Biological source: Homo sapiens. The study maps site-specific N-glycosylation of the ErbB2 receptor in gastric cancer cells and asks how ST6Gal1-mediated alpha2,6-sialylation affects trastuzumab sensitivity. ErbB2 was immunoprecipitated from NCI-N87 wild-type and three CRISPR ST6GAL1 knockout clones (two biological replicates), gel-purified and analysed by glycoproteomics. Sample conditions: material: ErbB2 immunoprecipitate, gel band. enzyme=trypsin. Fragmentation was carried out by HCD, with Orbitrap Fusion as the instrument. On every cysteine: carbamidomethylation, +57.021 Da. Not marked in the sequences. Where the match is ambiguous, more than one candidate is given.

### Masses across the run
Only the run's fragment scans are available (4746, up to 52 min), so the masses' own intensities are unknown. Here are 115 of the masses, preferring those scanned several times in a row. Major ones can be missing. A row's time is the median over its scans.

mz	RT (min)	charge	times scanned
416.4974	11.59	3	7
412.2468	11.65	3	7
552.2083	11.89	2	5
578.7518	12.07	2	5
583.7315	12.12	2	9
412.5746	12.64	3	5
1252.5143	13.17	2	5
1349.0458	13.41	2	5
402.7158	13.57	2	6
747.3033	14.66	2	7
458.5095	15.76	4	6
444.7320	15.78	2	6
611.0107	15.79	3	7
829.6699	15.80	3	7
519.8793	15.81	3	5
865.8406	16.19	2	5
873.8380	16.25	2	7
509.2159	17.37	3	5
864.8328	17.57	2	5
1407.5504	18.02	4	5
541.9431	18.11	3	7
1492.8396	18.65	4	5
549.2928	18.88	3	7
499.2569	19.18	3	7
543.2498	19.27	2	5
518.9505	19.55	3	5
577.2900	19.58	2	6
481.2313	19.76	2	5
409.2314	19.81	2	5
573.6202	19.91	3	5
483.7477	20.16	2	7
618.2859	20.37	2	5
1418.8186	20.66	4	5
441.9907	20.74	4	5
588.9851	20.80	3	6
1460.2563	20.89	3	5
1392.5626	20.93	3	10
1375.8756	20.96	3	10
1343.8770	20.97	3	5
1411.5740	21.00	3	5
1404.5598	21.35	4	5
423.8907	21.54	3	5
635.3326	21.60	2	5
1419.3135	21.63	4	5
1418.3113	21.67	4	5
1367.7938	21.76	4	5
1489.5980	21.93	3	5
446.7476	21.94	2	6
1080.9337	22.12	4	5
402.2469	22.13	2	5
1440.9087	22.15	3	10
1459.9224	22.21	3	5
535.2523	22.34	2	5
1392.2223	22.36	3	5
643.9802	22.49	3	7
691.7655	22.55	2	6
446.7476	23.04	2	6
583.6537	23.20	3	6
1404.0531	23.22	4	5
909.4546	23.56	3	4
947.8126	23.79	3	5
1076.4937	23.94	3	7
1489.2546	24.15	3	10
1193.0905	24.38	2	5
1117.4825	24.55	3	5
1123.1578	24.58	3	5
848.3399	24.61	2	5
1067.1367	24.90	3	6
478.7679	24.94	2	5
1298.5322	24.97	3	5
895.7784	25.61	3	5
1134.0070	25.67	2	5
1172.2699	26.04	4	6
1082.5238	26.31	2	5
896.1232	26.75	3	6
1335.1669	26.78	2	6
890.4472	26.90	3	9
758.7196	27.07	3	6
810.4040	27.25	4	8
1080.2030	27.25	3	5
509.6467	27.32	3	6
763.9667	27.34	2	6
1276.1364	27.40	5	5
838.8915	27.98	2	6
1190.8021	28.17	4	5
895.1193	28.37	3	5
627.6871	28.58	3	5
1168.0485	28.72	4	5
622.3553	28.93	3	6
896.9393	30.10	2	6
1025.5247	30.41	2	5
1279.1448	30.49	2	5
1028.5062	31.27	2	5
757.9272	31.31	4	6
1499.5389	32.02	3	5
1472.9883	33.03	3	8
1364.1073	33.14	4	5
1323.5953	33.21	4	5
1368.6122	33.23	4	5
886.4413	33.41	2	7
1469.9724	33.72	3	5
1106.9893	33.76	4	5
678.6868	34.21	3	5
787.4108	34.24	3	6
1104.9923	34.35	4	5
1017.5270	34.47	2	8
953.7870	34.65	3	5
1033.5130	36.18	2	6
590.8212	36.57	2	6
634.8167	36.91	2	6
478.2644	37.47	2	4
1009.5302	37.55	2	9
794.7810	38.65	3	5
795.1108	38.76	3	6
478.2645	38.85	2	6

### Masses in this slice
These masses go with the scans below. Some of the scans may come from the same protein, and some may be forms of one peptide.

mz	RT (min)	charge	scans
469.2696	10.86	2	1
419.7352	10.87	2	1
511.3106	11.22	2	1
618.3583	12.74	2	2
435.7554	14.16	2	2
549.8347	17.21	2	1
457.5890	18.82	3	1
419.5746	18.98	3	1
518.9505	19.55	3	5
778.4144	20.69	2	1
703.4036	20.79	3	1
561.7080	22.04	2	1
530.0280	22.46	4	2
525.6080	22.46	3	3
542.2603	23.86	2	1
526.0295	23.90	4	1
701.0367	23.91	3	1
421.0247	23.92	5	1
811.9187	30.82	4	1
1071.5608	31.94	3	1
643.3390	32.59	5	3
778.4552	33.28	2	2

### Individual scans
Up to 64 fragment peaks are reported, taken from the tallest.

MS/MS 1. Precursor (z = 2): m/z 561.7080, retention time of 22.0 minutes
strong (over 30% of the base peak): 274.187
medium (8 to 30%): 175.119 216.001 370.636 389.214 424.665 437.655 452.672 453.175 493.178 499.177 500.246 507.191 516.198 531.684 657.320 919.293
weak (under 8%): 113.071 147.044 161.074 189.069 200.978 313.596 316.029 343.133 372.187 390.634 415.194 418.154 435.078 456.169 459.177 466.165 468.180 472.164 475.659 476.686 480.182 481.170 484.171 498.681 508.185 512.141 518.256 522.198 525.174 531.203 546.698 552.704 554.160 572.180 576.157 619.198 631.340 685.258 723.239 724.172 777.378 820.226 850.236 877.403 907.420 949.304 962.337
Leading candidate: no confident match

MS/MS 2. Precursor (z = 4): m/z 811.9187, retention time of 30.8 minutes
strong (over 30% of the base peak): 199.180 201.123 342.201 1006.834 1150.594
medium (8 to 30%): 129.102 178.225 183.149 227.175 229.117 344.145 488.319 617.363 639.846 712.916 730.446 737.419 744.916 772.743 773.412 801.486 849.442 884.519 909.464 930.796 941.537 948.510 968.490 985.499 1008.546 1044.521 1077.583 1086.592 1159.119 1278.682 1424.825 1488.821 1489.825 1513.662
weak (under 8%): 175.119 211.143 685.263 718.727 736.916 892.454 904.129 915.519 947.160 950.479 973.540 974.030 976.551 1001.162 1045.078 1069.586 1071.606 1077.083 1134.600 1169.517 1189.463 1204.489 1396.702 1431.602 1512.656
Leading candidate: LLDIDETEYHADGGKVPIKW[Oxidation]M[Oxidation]ALESILR
Match confidence: favoured, 75%
Protein: Receptor tyrosine-protein kinase erbB-2 (ERBB2, P04626), if the peptide is right
Interpreted peaks:
175.119,y1
488.319,y4
617.363,y5
730.446,y6
801.486,y7
948.510,y8
1150.594,y9
1278.682,y10
639.846,y10 2+
1488.821,y12
744.916,y12 2+
915.519,y16 2+
1008.546,y18 2+
1077.083,y19 2+
772.743,y20 3+
849.442,y22 3+
892.454,y23 3+
930.796,y24 3+
968.490,y25 3+
1006.834,y26 3+
1044.521,y27 3+
227.175,b2
342.201,b3
884.519,y8-CH4SO
1086.592,y9-CH4SO
1424.825,y12-CH4SO
712.916,y12-CH4SO 2+
976.551,y18-CH4SO 2+
1045.078,y19-CH4SO 2+
199.180,a2
183.149,int. PI-CO
201.123,int. SI
211.143,int. PI
229.117,int. LD
344.145,int. DID
1489.825,y12 iso1

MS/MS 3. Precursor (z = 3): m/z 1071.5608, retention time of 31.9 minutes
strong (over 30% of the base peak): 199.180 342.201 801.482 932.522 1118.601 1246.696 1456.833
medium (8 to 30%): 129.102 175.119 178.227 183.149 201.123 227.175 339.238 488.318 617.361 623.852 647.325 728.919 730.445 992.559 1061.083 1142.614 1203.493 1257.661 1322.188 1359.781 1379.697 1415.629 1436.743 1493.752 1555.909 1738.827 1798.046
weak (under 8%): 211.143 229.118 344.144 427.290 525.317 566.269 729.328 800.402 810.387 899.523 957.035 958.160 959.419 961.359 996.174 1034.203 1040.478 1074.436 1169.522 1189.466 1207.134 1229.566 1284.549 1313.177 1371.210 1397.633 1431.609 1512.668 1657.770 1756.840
Leading candidate: LLDIDETEYHADGGKVPIKWMALESILR
Match confidence: secure, 99%
Protein: Receptor tyrosine-protein kinase erbB-2 (ERBB2, P04626)
Interpreted peaks:
175.119,y1
488.318,y4
617.361,y5
730.445,y6
801.482,y7
932.522,y8
1118.601,y9
1246.696,y10
623.852,y10 2+
1359.781,y11
1456.833,y12
728.919,y12 2+
1555.909,y13
1798.046,y16
899.523,y16 2+
957.035,y17 2+
992.559,y18 2+
1061.083,y19 2+
1142.614,y20 2+
1207.134,y21 2+
1257.661,y22 2+
1322.188,y23 2+
1379.697,y24 2+
1493.752,y26 2+
996.174,y26 3+
227.175,b2
342.201,b3
800.402,b7
1229.566,b10
1415.629,b12
1657.770,b15
1756.840,b16
1313.177,y23-H2O 2+
1397.633,b12-H2O
1738.827,b16-H2O
199.180,a2
183.149,int. PI-CO
201.123,int. SI
211.143,int. PI
229.118,int. LD
339.238,int. PIK
344.144,int. DID
525.317,int. PIKW

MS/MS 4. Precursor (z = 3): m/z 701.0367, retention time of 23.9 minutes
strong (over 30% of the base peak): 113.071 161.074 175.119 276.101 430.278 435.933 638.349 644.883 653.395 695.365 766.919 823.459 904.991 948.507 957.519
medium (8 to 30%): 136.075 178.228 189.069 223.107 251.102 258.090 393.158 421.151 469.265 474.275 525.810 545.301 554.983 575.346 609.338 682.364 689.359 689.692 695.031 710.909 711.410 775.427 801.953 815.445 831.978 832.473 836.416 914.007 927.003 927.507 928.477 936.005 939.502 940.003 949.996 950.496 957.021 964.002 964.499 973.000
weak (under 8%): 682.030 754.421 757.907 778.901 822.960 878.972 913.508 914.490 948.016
Leading candidate: GMSYLEDVRLVHRDLAAR
Match confidence: secure, 99%
Protein: Receptor tyrosine-protein kinase erbB-2 (ERBB2, P04626)
Interpreted peaks:
175.119,y1
430.278,y4
545.301,y5
469.265,y8 2+
525.810,y9 2+
653.395,y11 2+
710.909,y12 2+
775.427,y13 2+
831.978,y14 2+
913.508,y15 2+
609.338,y15 3+
957.021,y16 2+
638.349,y16 3+
682.030,y17 3+
189.069,b2
276.101,b3
778.901,b13 2+
836.416,b14 2+
928.477,b16 2+
964.002,b17 2+
644.883,y11-NH3 2+
766.919,y13-NH3 2+
822.960,y14-H2O 2+
823.459,y14-NH3 2+
904.991,y15-NH3 2+
948.016,y16-H2O 2+
948.507,y16-NH3 2+
258.090,b3-H2O
421.151,b4-H2O
161.074,a2
695.031,prec-H2O 3+
695.365,prec-NH3 3+
223.107,int. SY-CO
251.102,int. SY
136.075,Y immonium
711.410,y12 2+ iso1
832.473,y14 2+ iso1
914.007,y15 2+ iso1
957.519,y16 2+ iso1
964.499,b17 2+ iso1

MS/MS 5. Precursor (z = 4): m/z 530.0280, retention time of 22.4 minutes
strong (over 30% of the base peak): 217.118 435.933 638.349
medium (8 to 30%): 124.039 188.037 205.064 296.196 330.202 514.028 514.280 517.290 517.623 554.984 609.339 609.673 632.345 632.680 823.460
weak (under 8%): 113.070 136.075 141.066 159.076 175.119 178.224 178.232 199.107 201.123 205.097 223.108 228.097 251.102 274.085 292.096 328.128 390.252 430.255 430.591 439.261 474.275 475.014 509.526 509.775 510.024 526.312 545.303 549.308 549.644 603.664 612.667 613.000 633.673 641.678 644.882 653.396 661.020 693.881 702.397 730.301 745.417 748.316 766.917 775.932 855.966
Against scan 4, the neutral mass is about 15.99 Da heavier. Recurring here: that scan's y1, y5, y11 2+, y15 3+ and y16 3+. Moved by the same mass: that scan's b2 to 205.064, b3 to 292.096.
Leading candidate: GM[Oxidation]SYLEDVRLVHRDLAAR
Match confidence: probable, 90%
Protein: Receptor tyrosine-protein kinase erbB-2 (ERBB2, P04626)
Interpreted peaks:
175.119,y1
545.303,y5
653.396,y11 2+
435.933,y11 3+
474.275,y12 3+
517.290,y13 3+
554.984,y14 3+
609.339,y15 3+
638.349,y16 3+
205.064,b2
292.096,b3
644.882,y11-NH3 2+
702.397,y12-NH3 2+
766.917,y13-NH3 2+
823.460,y14-NH3 2+
141.066,b2-CH4SO
228.097,b3-CH4SO
274.085,b3-H2O
748.316,b7-CH4SO
514.028,prec-CH4SO 4+
223.108,int. SY-CO
251.102,int. SY
136.075,Y immonium
514.280,prec-CH4SO 4+ iso1
517.623,y13 3+ iso1
609.673,y15 3+ iso1

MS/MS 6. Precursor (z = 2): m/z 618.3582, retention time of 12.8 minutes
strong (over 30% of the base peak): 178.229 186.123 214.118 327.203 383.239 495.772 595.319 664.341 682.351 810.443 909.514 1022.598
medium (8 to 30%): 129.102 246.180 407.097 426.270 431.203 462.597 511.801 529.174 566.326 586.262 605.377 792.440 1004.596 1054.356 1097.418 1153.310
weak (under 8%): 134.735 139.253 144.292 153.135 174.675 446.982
Leading candidate: NVLVKSPN[Deamidated]HVK
Match confidence: secure, 98%
Protein: Receptor tyrosine-protein kinase erbB-2 (ERBB2, P04626) (or a close relative)
Interpreted peaks:
246.180,y2
383.239,y3
595.319,y5
682.351,y6
810.443,y7
909.514,y8
1022.598,y9
511.801,y9 2+
214.118,b2
327.203,b3
426.270,b4
495.772,b9 2+
129.102,y1-H2O
664.341,y6-H2O
792.440,y7-H2O
1004.596,y9-H2O
186.123,a2

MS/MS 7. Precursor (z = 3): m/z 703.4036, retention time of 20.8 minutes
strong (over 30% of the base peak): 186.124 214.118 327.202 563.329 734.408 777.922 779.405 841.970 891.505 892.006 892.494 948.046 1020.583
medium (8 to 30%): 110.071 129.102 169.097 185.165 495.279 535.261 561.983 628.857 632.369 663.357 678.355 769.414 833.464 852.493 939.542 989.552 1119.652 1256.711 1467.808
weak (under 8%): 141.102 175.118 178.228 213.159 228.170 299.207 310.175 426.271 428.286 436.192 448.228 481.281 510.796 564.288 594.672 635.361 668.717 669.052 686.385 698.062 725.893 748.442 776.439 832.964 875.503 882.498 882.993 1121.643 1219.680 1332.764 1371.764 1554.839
Relative to scan 6, this peptide measures about 872.49 Da heavier. Shared peaks include that scan's b2, b3 and b4. Shifted by that mass, divided by the ion's charge: that scan's y5 to 1467.808 (y13 here), y6 to 1554.839 (y14 here), y9 2+ to 948.046 (y17 2+ here).
Leading candidate: NVLVKSPNHVKITDFGLAR
Match confidence: secure, 99%
Protein: Receptor tyrosine-protein kinase erbB-2 (ERBB2, P04626) (or a close relative)
Interpreted peaks:
175.118,y1
563.329,y5
678.355,y6
779.405,y7
892.494,y8
1020.583,y9
510.796,y9 2+
1119.652,y10
1256.711,y11
628.857,y11 2+
1467.808,y13
734.408,y13 2+
1554.839,y14
777.922,y14 2+
841.970,y15 2+
891.505,y16 2+
594.672,y16 3+
948.046,y17 2+
632.369,y17 3+
214.118,b2
327.202,b3
426.271,b4
852.493,b8
989.552,b9
495.279,b9 2+
725.893,y13-NH3 2+
769.414,y14-NH3 2+
832.964,y15-H2O 2+
833.464,y15-NH3 2+
882.498,y16-H2O 2+
882.993,y16-NH3 2+
310.175,b3-NH3
186.124,a2
299.207,a3
185.165,int. VL-CO
213.159,int. VL
228.170,int. VK
428.286,int. LVKS
436.192,int. SPNH
448.228,int. PNHV
110.071,H immonium
892.006,y16 2+ iso1

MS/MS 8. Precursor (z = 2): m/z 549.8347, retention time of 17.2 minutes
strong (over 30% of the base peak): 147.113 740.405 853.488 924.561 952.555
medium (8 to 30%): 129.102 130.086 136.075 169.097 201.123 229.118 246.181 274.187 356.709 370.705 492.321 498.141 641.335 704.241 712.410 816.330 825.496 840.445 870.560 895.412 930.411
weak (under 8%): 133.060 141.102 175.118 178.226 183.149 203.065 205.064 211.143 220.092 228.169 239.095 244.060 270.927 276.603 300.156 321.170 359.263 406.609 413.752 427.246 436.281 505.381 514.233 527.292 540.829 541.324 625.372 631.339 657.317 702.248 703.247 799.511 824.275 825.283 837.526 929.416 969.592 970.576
Leading candidate: DLAARNVLVK
Match confidence: secure, 99%
Protein: Receptor tyrosine-protein kinase erbB-2 (ERBB2, P04626) (or a close relative)
Interpreted peaks:
147.113,y1
246.181,y2
359.263,y3
799.511,y7
870.560,y8
492.321,y9 2+
229.118,b2
300.156,b3
527.292,b5
641.335,b6
321.170,b6 2+
740.405,b7
370.705,b7 2+
853.488,b8
427.246,b8 2+
952.555,b9
129.102,y1-H2O
130.086,y1-NH3
228.169,y2-H2O
201.123,a2
712.410,a7
825.496,a8
924.561,a9
540.829,prec-H2O 2+
541.324,prec-NH3 2+

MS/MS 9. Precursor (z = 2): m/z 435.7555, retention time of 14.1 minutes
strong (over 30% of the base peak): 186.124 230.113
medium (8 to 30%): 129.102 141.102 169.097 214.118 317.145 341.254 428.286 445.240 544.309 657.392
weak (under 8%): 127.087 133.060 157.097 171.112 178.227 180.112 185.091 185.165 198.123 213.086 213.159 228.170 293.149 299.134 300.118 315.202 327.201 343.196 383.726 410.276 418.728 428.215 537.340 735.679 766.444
Against scan 7, this peptide measures about 1237.69 Da lighter. Shared peaks include scan 7's b2 and b3. Shifted by that mass: scan 7's y13 to 230.113 (y2 here), y14 to 317.145 (y3 here).
Leading candidate: NVLVKSPN
Match confidence: secure, 99%
Protein: Receptor tyrosine-protein kinase erbB-2 (ERBB2, P04626) (or a close relative)
Interpreted peaks:
133.060,y1
230.113,y2
317.145,y3
445.240,y4
544.309,y5
657.392,y6
214.118,b2
327.201,b3
213.086,y2-NH3
299.134,y3-H2O
300.118,y3-NH3
428.215,y4-NH3
537.340,b5-NH3
186.124,a2
157.097,int. SP-CO
185.091,int. SP
185.165,int. VL-CO
213.159,int. VL
228.170,int. VK
315.202,int. VKS
341.254,int. LVK
428.286,int. LVKS

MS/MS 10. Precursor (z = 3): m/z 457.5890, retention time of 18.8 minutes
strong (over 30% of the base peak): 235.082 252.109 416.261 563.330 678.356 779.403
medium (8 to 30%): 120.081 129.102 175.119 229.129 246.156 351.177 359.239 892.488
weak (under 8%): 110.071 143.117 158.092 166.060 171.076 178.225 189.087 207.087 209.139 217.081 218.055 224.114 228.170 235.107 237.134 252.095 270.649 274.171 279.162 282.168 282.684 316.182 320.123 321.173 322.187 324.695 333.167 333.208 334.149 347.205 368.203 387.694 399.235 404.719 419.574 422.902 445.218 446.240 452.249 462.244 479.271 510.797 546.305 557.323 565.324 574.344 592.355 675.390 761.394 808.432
Relative to scan 7, this peptide measures about 737.44 Da lighter. Shared peaks include scan 7's y1, y5, y6, y7, y8 and y9 2+. Moved by the same mass: that scan's b9 to 252.109 (b2 here).
Leading candidate: NHVKITDFGLAR
Match confidence: secure, 99%
Protein: Receptor tyrosine-protein kinase erbB-2 (ERBB2, P04626) (or a close relative)
Interpreted peaks:
175.119,y1
246.156,y2
359.239,y3
416.261,y4
563.330,y5
282.168,y5 2+
678.356,y6
779.403,y7
892.488,y8
510.797,y9 2+
419.574,y11 3+
252.109,b2
351.177,b3
479.271,b4
592.355,b5
347.205,b6 2+
808.432,b7
404.719,b7 2+
158.092,y1-NH3
229.129,y2-NH3
399.235,y4-NH3
546.305,y5-NH3
761.394,y7-H2O
235.082,b2-NH3
333.167,b3-H2O
334.149,b3-NH3
462.244,b4-NH3
574.344,b5-H2O
675.390,b6-H2O
224.114,a2
189.087,int. TD-CO
209.139,int. HV-CO
217.081,int. TD
228.170,int. VK
237.134,int. HV
320.123,int. DFG
110.071,H immonium
120.081,F immonium

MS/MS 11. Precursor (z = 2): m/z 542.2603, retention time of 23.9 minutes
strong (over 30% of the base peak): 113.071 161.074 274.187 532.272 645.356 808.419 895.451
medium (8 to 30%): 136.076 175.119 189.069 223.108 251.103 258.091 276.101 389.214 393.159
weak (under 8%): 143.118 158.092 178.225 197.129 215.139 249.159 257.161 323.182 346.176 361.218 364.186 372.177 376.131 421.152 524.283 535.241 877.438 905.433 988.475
Relative to scan 4, the neutral mass is about 1017.58 Da lighter. The peaks in common include that scan's b2, b3 and y1. Moved by the same mass, divided by the ion's charge: scan 4's y14 2+ to 323.182 (y5 2+ here).
Leading candidate: GMSYLE[Methyl]DVR
Match confidence: probable, 90%
Protein: Receptor tyrosine-protein kinase erbB-2 (ERBB2, P04626)
Interpreted peaks:
175.119,y1
274.187,y2
389.214,y3
532.272,y4
645.356,y5
323.182,y5 2+
808.419,y6
895.451,y7
189.069,b2
276.101,b3
158.092,y1-NH3
257.161,y2-NH3
877.438,y7-H2O
258.091,b3-H2O
421.152,b4-H2O
161.074,a2
223.108,int. SY-CO
251.103,int. SY
346.176,int. SYL-H2O
364.186,int. SYL
372.177,int. LE[Methyl]D
535.241,int. YLE[Methyl]D
136.076,Y immonium

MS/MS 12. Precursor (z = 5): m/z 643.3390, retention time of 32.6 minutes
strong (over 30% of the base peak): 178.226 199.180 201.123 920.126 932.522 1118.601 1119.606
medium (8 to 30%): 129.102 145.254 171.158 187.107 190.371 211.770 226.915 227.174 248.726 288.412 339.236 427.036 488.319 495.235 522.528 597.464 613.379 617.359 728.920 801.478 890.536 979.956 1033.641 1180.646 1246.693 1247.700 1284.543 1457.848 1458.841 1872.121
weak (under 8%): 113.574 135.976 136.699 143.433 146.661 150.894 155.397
The same neutral mass as scan 3, at another charge. Shared peaks include that scan's b2, y4, y5, y7, y8, y9, y10 and y12 2+.
Leading candidate: LLDIDETEYHADGGKVPIKWMALESILR
Match confidence: probable, 90%
Protein: Receptor tyrosine-protein kinase erbB-2 (ERBB2, P04626)
Interpreted peaks:
488.319,y4
617.359,y5
801.478,y7
932.522,y8
1118.601,y9
1246.693,y10
728.920,y12 2+
920.126,y24 3+
227.174,b2
199.180,a2
339.236,int. PIK
1119.606,y9 iso1
1247.700,y10 iso1

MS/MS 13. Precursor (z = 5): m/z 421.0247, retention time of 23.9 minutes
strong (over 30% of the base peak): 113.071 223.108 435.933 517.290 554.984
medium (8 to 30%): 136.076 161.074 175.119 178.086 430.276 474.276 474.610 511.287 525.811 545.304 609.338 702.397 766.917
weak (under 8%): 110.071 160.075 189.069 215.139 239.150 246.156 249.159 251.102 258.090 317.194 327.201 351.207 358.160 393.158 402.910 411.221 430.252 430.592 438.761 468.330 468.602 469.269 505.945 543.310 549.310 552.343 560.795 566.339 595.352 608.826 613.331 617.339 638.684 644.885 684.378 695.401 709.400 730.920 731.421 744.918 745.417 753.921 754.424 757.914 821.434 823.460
The same neutral mass as scan 4, in a different charge state and at about the same time. Shared peaks include scan 4's b2, y1, y4, y5, y8 2+, y9 2+ and y15 3+.
Leading candidate: GMSYLEDVRLVHRDLAAR
Match confidence: secure, 99%
Protein: Receptor tyrosine-protein kinase erbB-2 (ERBB2, P04626)
Interpreted peaks:
175.119,y1
246.156,y2
317.194,y3
430.276,y4
545.304,y5
351.207,y6 2+
469.269,y8 2+
525.811,y9 2+
402.910,y10 3+
435.933,y11 3+
474.276,y12 3+
517.290,y13 3+
554.984,y14 3+
609.338,y15 3+
189.069,b2
684.378,y6-NH3
821.434,y7-NH3
411.221,y7-NH3 2+
595.352,y10-NH3 2+
644.885,y11-NH3 2+
702.397,y12-NH3 2+
766.917,y13-NH3 2+
823.460,y14-NH3 2+
258.090,b3-H2O
161.074,a2
223.108,int. SY-CO
251.102,int. SY
358.160,int. LED
468.330,int. VRLV
110.071,H immonium
136.076,Y immonium
474.610,y12 3+ iso1

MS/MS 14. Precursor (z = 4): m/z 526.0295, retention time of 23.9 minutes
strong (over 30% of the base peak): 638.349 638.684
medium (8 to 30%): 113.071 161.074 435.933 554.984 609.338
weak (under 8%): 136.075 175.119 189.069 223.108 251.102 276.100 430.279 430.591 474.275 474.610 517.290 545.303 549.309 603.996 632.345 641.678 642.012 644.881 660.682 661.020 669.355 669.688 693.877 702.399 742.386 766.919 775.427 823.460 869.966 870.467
Same neutral mass as scan 4, in a different charge state and at about the same time. Shared peaks include scan 4's b2, b3, y1, y4, y5, y13 2+, y15 3+ and y16 3+.
Leading candidate: GMSYLEDVRLVHRDLAAR
Match confidence: secure, 99%
Protein: Receptor tyrosine-protein kinase erbB-2 (ERBB2, P04626)
Interpreted peaks:
175.119,y1
430.279,y4
545.303,y5
435.933,y11 3+
474.275,y12 3+
775.427,y13 2+
517.290,y13 3+
554.984,y14 3+
609.338,y15 3+
638.349,y16 3+
189.069,b2
276.100,b3
644.881,y11-NH3 2+
702.399,y12-NH3 2+
766.919,y13-NH3 2+
823.460,y14-NH3 2+
161.074,a2
223.108,int. SY-CO
251.102,int. SY
136.075,Y immonium
474.610,y12 3+ iso1
638.684,y16 3+ iso1

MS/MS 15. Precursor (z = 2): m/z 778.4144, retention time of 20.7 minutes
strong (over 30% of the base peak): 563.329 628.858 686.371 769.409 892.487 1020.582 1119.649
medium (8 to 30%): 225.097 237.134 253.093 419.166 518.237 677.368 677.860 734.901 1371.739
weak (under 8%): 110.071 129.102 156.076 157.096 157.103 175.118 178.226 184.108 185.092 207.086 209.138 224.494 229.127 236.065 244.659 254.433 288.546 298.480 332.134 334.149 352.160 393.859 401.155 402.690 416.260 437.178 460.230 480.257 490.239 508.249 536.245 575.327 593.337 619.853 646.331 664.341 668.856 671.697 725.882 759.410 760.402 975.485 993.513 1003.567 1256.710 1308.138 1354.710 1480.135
Compared with scan 10, the neutral mass is about 185.07 Da heavier. The peaks in common include that scan's y1, y4, y5 and y8. Shifted by that mass: that scan's b2 to 437.178 (b4 here), b3 to 536.245 (b5 here), b4 to 664.341 (b6 here).
Leading candidate: SPN[Deamidated]HVKITDFGLAR
Match confidence: secure, 99%
Protein: Receptor tyrosine-protein kinase erbB-2 (ERBB2, P04626) (or a close relative)
Interpreted peaks:
175.118,y1
416.260,y4
563.329,y5
892.487,y8
1020.582,y9
1119.649,y10
1256.710,y11
628.858,y11 2+
1371.739,y12
686.371,y12 2+
734.901,y13 2+
185.092,b2
437.178,b4
536.245,b5
664.341,b6
229.127,y2-NH3
619.853,y11-H2O 2+
1354.710,y12-NH3
677.368,y12-H2O 2+
677.860,y12-NH3 2+
419.166,b4-H2O
518.237,b5-H2O
646.331,b6-H2O
759.410,b7-H2O
760.402,b7-NH3
975.485,b9-H2O
157.096,a2
508.249,a5
769.409,prec-H2O 2+
209.138,int. HV-CO
225.097,int. N[Deamidated]H-CO
237.134,int. HV
253.093,int. N[Deamidated]H
352.160,int. N[Deamidated]HV
480.257,int. N[Deamidated]HVK
110.071,H immonium

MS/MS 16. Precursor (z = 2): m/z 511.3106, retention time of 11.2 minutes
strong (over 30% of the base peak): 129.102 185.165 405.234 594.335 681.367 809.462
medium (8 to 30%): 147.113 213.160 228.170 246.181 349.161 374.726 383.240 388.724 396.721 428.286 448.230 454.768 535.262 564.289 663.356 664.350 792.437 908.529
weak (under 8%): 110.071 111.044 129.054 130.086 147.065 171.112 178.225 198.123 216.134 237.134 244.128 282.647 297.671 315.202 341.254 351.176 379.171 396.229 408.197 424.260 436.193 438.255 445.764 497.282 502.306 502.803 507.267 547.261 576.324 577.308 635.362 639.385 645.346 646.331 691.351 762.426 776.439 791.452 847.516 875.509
Relative to scan 6, this peptide measures about 214.10 Da lighter. Recurring here: that scan's y2 and y3. Shifted by that mass, divided by the ion's charge: scan 6's b9 2+ to 388.724 (b7 2+ here).
Leading candidate: LVKSPNHVK
Match confidence: secure, 99%
Protein: Receptor tyrosine-protein kinase erbB-2 (ERBB2, P04626) (or a close relative)
Interpreted peaks:
147.113,y1
246.181,y2
383.240,y3
497.282,y4
594.335,y5
297.671,y5 2+
681.367,y6
809.462,y7
405.234,y7 2+
908.529,y8
454.768,y8 2+
213.160,b2
341.254,b3
428.286,b4
639.385,b6
776.439,b7
388.724,b7 2+
875.509,b8
438.255,b8 2+
129.102,y1-H2O
130.086,y1-NH3
228.170,y2-H2O
577.308,y5-NH3
663.356,y6-H2O
791.452,y7-H2O
792.437,y7-NH3
396.229,y7-H2O 2+
396.721,y7-NH3 2+
445.764,y8-H2O 2+
185.165,a2
847.516,a8
502.306,prec-H2O 2+
502.803,prec-NH3 2+
198.123,int. KS-H2O
216.134,int. KS
237.134,int. HV
315.202,int. VKS
349.161,int. PNH
351.176,int. NHV
436.193,int. SPNH
448.230,int. PNHV
110.071,H immonium

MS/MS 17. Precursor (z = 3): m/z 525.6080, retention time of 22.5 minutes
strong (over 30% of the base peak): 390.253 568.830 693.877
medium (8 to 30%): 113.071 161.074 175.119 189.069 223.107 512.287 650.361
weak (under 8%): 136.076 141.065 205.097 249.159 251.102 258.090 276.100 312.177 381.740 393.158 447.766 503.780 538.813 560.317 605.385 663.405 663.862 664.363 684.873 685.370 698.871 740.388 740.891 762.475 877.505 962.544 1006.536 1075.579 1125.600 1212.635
Against scan 4, this peptide measures about 526.29 Da lighter. Recurring here: scan 4's b2, b3 and y1. Shifted by that mass, divided by the ion's charge: scan 4's y11 2+ to 390.253 (y6 2+ here), y12 2+ to 447.766 (y7 2+ here), y13 2+ to 512.287 (y8 2+ here), y14 2+ to 568.830 (y9 2+ here), y15 2+ to 650.361 (y10 2+ here).
Leading candidate: GMSYLEDVRLVHR
Match confidence: secure, 99%
Protein: Receptor tyrosine-protein kinase erbB-2 (ERBB2, P04626)
Interpreted peaks:
175.119,y1
312.177,y2
390.253,y6 2+
447.766,y7 2+
512.287,y8 2+
568.830,y9 2+
650.361,y10 2+
693.877,y11 2+
189.069,b2
276.100,b3
663.405,y5-NH3
762.475,y6-NH3
381.740,y6-NH3 2+
877.505,y7-NH3
1006.536,y8-NH3
503.780,y8-NH3 2+
560.317,y9-NH3 2+
684.873,y11-H2O 2+
685.370,y11-NH3 2+
258.090,b3-H2O
161.074,a2
223.107,int. SY-CO
251.102,int. SY
136.076,Y immonium

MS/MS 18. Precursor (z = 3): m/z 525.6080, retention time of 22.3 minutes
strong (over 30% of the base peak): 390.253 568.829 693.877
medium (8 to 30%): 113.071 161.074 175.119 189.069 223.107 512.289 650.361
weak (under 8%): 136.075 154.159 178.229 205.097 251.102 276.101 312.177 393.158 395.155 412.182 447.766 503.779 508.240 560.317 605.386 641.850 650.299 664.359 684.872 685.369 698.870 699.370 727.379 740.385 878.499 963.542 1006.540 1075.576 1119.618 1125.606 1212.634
Same precursor as scan 17 and at about the same time. The peaks in common include that scan's y1, y2, y6 2+, y7 2+, y8 2+, y9 2+, y10 2+ and y11 2+.
Leading candidate: GMSYLEDVRLVHR
Match confidence: secure, 99%
Protein: Receptor tyrosine-protein kinase erbB-2 (ERBB2, P04626)
Interpreted peaks:
175.119,y1
312.177,y2
390.253,y6 2+
447.766,y7 2+
512.289,y8 2+
568.829,y9 2+
650.361,y10 2+
693.877,y11 2+
189.069,b2
276.101,b3
1006.540,y8-NH3
503.779,y8-NH3 2+
1119.618,y9-NH3
560.317,y9-NH3 2+
641.850,y10-NH3 2+
684.872,y11-H2O 2+
685.369,y11-NH3 2+
161.074,a2
223.107,int. SY-CO
251.102,int. SY
136.075,Y immonium

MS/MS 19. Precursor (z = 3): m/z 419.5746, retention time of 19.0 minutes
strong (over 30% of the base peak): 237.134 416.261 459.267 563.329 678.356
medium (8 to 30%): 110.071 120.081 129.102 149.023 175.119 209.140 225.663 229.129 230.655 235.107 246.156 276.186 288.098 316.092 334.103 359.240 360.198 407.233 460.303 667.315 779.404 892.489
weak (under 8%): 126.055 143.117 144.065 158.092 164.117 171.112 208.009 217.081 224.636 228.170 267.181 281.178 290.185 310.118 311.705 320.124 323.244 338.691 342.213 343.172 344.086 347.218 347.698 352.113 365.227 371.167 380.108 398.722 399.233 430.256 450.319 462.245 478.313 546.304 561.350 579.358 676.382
Against scan 10, the neutral mass is about 114.04 Da lighter. Shared peaks include scan 10's y1, y2, y3, y4, y5, y6, y7 and y8. Shifted by that mass, divided by the ion's charge: scan 10's b3 to 237.134 (b2 here), b4 to 365.227 (b3 here), b5 to 478.313 (b4 here), b6 2+ to 290.185 (b5 2+ here), b7 2+ to 347.698 (b6 2+ here).
Leading candidate: HVKITDFGLAR
Match confidence: secure, 99%
Protein: Receptor tyrosine-protein kinase erbB-2 (ERBB2, P04626) (or a close relative)
Interpreted peaks:
175.119,y1
246.156,y2
359.240,y3
416.261,y4
563.329,y5
678.356,y6
779.404,y7
892.489,y8
237.134,b2
365.227,b3
478.313,b4
579.358,b5
290.185,b5 2+
347.698,b6 2+
158.092,y1-NH3
229.129,y2-NH3
342.213,y3-NH3
399.233,y4-NH3
546.304,y5-NH3
347.218,b3-H2O
460.303,b4-H2O
230.655,b4-H2O 2+
561.350,b5-H2O
281.178,b5-H2O 2+
676.382,b6-H2O
338.691,b6-H2O 2+
209.140,a2
450.319,a4
143.117,int. GL-CO
171.112,int. GL
217.081,int. TD
228.170,int. VK
320.124,int. DFG
110.071,H immonium
120.081,F immonium

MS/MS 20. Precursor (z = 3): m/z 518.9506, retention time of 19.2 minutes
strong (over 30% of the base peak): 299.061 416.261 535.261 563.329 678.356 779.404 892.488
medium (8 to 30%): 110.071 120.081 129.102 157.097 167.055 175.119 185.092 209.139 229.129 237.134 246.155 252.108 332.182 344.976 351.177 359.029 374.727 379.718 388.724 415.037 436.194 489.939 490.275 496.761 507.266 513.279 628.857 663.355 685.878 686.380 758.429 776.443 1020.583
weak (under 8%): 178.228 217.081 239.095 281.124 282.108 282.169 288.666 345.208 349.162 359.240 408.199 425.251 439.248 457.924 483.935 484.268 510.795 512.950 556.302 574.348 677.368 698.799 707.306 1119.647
Compared with scan 15, the neutral mass is about 0.98 Da lighter. The peaks in common include scan 15's b2, y1, y4, y5, y8, y9, y10 and y11 2+. Moved by the same mass, divided by the ion's charge: scan 15's b4 to 436.194, b5 to 535.261, b6 to 663.355, y12 2+ to 685.878.
Leading candidate: SPNHVKITDFGLAR
Match confidence: secure, 99%
Protein: Receptor tyrosine-protein kinase erbB-2 (ERBB2, P04626) (or a close relative)
Interpreted peaks:
175.119,y1
246.155,y2
359.240,y3
416.261,y4
563.329,y5
282.169,y5 2+
678.356,y6
779.404,y7
892.488,y8
1020.583,y9
510.795,y9 2+
1119.647,y10
628.857,y11 2+
685.878,y12 2+
489.939,y13 3+
185.092,b2
436.194,b4
535.261,b5
663.355,b6
332.182,b6 2+
776.443,b7
388.724,b7 2+
439.248,b8 2+
496.761,b9 2+
229.129,y2-NH3
677.368,y12-NH3 2+
281.124,b3-H2O
282.108,b3-NH3
758.429,b7-H2O
379.718,b7-H2O 2+
157.097,a2
408.199,a4
507.266,a5
512.950,prec-H2O 3+
513.279,prec-NH3 3+
209.139,int. HV-CO
217.081,int. TD
237.134,int. HV
252.108,int. NH
349.162,int. PNH
351.177,int. NHV
110.071,H immonium
120.081,F immonium
490.275,y13 3+ iso1
686.380,y12 2+ iso1

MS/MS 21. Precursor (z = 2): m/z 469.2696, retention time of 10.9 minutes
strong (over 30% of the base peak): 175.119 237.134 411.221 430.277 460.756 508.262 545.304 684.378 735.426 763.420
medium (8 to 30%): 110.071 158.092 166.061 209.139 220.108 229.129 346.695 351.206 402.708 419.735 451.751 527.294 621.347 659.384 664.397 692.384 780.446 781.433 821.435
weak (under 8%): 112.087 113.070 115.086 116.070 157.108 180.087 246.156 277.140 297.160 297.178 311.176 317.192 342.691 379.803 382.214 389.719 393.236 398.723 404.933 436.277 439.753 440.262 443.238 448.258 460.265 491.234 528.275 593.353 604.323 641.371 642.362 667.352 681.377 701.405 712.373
Against scan 13, the neutral mass is about 1163.56 Da lighter. Shared peaks include scan 13's y1, y2, y3, y4, y5 and y6 2+.
Leading candidate: VHRDLAAR
Match confidence: secure, 99%
Protein: Receptor tyrosine-protein kinase erbB-2 (ERBB2, P04626) (or a close relative)
Interpreted peaks:
175.119,y1
246.156,y2
317.192,y3
430.277,y4
545.304,y5
701.405,y6
351.206,y6 2+
419.735,y7 2+
237.134,b2
393.236,b3
508.262,b4
621.347,b5
311.176,b5 2+
692.384,b6
346.695,b6 2+
763.420,b7
382.214,b7 2+
157.108,y1-H2O
158.092,y1-NH3
229.129,y2-NH3
527.294,y5-H2O
528.275,y5-NH3
684.378,y6-NH3
342.691,y6-NH3 2+
821.435,y7-NH3
411.221,y7-NH3 2+
491.234,b4-NH3
604.323,b5-NH3
209.139,a2
593.353,a5
735.426,a7
460.265,prec-H2O 2+
460.756,prec-NH3 2+
110.071,H immonium
112.087,R-NH3 immonium

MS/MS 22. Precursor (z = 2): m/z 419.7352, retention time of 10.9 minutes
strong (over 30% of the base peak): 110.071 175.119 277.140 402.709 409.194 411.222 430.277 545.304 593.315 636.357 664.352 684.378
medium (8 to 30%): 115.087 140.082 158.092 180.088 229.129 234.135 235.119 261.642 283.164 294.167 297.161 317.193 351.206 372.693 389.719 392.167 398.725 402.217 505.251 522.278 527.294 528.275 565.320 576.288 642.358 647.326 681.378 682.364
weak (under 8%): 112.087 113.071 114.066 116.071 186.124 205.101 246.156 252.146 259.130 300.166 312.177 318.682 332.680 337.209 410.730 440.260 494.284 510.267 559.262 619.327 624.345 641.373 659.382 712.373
Against scan 21, the neutral mass is about 99.07 Da lighter. Recurring here: scan 21's y1, y2, y3, y4, y5 and y6 2+. Moved by the same mass, divided by the ion's charge: scan 21's b3 to 294.167 (b2 here), b4 to 409.194 (b3 here), b5 to 522.278 (b4 here), b5 2+ to 261.642 (b4 2+ here), b6 to 593.315 (b5 here).
Leading candidate: HRDLAAR
Match confidence: secure, 99%
Protein: Receptor tyrosine-protein kinase erbB-2 (ERBB2, P04626) (or a close relative)
Interpreted peaks:
175.119,y1
246.156,y2
317.193,y3
430.277,y4
545.304,y5
351.206,y6 2+
294.167,b2
409.194,b3
522.278,b4
261.642,b4 2+
593.315,b5
297.161,b5 2+
664.352,b6
332.680,b6 2+
158.092,y1-NH3
229.129,y2-NH3
300.166,y3-NH3
527.294,y5-H2O
528.275,y5-NH3
684.378,y6-NH3
277.140,b2-NH3
392.167,b3-NH3
505.251,b4-NH3
576.288,b5-NH3
647.326,b6-NH3
494.284,a4
565.320,a5
636.357,a6
410.730,prec-H2O 2+
411.222,prec-NH3 2+
110.071,H immonium
112.087,R-NH3 immonium

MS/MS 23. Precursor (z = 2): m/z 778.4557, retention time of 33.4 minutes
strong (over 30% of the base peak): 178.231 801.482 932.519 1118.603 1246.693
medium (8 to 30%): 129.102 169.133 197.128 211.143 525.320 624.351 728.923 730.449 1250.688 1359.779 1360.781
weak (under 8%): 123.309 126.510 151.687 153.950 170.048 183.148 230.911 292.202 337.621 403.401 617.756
Against scan 12, this peptide measures about 1656.76 Da lighter. Recurring here: scan 12's y7, y8, y9, y10 and y12 2+.
Leading candidate: VPIKWMALESILR
Match confidence: secure, 99%
Protein: Receptor tyrosine-protein kinase erbB-2 (ERBB2, P04626)
Interpreted peaks:
730.449,y6
801.482,y7
932.519,y8
1118.603,y9
1246.693,y10
1359.779,y11
728.923,y12 2+
197.128,b2
292.202,b3-H2O
1250.688,b11-H2O
169.133,a2
183.148,int. PI-CO
211.143,int. PI
525.320,int. PIKW
1360.781,y11 iso1

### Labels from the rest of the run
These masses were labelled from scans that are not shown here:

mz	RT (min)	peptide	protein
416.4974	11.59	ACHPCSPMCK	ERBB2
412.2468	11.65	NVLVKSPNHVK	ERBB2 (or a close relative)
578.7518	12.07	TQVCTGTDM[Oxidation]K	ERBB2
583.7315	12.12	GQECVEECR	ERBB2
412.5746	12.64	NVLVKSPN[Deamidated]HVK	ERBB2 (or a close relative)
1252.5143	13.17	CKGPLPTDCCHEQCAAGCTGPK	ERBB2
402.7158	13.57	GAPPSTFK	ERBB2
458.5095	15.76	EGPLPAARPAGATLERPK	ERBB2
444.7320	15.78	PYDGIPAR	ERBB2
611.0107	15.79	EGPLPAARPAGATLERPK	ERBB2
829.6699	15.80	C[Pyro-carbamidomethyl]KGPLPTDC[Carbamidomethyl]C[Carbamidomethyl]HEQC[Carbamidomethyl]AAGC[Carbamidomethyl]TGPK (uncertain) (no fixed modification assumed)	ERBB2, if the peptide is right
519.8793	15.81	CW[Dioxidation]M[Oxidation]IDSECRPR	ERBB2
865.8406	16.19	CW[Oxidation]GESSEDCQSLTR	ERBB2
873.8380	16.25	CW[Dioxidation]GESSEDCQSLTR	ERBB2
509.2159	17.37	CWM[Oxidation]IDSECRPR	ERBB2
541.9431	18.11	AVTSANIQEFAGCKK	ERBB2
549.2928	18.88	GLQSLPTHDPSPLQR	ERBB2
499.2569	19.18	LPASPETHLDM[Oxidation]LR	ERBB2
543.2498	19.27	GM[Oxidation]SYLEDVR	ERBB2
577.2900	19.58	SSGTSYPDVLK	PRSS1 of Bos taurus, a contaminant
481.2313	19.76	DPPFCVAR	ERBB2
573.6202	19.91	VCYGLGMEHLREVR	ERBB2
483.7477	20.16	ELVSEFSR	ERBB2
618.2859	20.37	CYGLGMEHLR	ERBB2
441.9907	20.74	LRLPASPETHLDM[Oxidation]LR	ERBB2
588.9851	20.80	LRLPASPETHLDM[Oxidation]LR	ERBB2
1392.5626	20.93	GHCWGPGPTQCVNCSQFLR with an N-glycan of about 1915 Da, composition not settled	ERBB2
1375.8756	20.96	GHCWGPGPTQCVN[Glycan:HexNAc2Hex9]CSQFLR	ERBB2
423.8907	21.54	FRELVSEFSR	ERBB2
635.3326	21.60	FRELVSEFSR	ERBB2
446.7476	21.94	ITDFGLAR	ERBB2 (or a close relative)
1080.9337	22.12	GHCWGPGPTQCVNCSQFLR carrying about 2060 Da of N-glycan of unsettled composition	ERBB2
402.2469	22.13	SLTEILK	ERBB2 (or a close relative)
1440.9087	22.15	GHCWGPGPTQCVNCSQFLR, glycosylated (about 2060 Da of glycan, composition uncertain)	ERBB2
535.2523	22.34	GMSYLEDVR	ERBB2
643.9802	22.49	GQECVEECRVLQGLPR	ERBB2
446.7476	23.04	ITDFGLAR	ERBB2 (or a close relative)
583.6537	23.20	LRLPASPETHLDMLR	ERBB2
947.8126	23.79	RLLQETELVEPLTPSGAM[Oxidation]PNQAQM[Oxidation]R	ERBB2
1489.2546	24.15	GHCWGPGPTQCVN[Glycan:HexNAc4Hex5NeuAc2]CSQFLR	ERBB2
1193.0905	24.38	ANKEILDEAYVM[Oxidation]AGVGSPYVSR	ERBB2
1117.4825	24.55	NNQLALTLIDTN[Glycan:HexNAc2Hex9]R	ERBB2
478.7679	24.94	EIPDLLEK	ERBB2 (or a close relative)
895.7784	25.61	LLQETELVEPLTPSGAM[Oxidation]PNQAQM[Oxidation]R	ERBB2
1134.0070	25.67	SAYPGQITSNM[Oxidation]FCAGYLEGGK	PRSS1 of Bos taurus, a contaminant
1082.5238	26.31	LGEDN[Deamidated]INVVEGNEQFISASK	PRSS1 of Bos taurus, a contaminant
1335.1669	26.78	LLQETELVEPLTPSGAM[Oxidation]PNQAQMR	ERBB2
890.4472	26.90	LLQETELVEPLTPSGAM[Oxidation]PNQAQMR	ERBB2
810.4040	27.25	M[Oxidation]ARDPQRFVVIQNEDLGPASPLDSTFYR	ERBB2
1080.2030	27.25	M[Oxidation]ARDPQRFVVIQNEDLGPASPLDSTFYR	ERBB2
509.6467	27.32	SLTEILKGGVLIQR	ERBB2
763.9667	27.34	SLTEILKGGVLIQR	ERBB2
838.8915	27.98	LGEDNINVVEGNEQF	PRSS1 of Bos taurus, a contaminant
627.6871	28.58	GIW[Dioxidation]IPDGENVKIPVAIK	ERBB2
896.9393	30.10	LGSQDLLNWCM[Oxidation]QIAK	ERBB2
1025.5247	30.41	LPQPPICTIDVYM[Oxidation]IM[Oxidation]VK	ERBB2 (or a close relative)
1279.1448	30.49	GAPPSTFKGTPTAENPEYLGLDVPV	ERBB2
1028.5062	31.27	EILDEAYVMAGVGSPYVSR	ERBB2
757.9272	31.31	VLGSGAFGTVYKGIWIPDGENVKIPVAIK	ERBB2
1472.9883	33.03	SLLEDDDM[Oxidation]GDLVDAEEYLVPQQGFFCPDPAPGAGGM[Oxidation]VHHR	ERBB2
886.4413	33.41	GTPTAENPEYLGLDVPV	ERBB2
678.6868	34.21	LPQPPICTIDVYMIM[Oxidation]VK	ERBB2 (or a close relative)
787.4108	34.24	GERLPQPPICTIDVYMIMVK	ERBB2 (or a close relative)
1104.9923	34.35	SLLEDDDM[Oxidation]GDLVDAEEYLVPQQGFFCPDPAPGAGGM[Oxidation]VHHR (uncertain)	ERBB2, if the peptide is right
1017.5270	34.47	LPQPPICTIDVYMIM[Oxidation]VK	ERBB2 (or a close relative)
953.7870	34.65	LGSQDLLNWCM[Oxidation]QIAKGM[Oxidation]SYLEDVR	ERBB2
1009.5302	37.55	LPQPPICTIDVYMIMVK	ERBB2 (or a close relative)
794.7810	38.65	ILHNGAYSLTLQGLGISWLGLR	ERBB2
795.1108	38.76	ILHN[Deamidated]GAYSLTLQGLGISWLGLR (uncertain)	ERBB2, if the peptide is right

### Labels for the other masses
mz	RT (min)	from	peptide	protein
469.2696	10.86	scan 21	VHRDLAAR	ERBB2 (or a close relative)
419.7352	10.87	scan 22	HRDLAAR	ERBB2 (or a close relative)
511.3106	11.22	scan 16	LVKSPNHVK	ERBB2 (or a close relative)
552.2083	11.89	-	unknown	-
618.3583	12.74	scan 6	NVLVKSPN[Deamidated]HVK	ERBB2 (or a close relative)
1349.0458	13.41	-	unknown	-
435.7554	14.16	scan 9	NVLVKSPN	ERBB2 (or a close relative)
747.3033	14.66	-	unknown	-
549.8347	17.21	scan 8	DLAARNVLVK	ERBB2 (or a close relative)
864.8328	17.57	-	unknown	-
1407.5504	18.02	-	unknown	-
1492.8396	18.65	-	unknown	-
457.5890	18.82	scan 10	NHVKITDFGLAR	ERBB2 (or a close relative)
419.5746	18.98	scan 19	HVKITDFGLAR	ERBB2 (or a close relative)
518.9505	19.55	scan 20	SPNHVKITDFGLAR	ERBB2 (or a close relative)
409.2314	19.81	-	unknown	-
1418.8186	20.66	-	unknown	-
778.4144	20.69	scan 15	SPN[Deamidated]HVKITDFGLAR	ERBB2 (or a close relative)
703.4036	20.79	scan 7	NVLVKSPNHVKITDFGLAR	ERBB2 (or a close relative)
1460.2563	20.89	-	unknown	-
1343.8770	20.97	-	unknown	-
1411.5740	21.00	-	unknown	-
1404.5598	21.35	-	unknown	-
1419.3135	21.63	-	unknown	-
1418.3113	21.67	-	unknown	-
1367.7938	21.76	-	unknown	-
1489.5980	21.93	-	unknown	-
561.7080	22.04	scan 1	unknown	-
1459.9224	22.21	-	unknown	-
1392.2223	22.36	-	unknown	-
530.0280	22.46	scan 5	GM[Oxidation]SYLEDVRLVHRDLAAR	ERBB2
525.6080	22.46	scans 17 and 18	GMSYLEDVRLVHR	ERBB2
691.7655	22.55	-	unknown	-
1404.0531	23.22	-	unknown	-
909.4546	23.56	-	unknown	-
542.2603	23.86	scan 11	GMSYLE[Methyl]DVR	ERBB2
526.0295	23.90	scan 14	GMSYLEDVRLVHRDLAAR	ERBB2
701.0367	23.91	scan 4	GMSYLEDVRLVHRDLAAR	ERBB2
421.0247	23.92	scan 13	GMSYLEDVRLVHRDLAAR	ERBB2
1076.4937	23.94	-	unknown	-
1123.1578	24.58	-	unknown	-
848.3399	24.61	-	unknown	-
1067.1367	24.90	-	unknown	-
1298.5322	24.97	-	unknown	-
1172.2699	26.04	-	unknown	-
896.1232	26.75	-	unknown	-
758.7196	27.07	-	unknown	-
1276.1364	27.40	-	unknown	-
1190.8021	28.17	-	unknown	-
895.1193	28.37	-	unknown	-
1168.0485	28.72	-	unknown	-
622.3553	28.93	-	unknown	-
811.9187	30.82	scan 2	LLDIDETEYHADGGKVPIKW[Oxidation]M[Oxidation]ALESILR (uncertain)	ERBB2, if the peptide is right
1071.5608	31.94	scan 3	LLDIDETEYHADGGKVPIKWMALESILR	ERBB2
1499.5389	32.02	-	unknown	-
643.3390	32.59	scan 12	LLDIDETEYHADGGKVPIKWMALESILR	ERBB2
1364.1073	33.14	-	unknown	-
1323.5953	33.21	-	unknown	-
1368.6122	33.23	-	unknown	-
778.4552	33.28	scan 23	VPIKWMALESILR	ERBB2
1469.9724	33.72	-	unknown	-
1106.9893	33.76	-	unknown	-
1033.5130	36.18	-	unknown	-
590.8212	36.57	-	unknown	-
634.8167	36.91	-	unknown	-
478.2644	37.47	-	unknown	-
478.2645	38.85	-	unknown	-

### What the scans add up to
- Scans 3, 4, 5, 6, 7, 8, 9, 10, 11, 12, 13, 14, 15, 16, 17, 18, 19, 20, 21, 22 and 23: 15 peptides of Receptor tyrosine-protein kinase erbB-2 (ERBB2, P04626). These scans cover residues 832-896 of its 1255 residues. 10 of the peptides could also come from a close relative. Scan 2 may belong here too.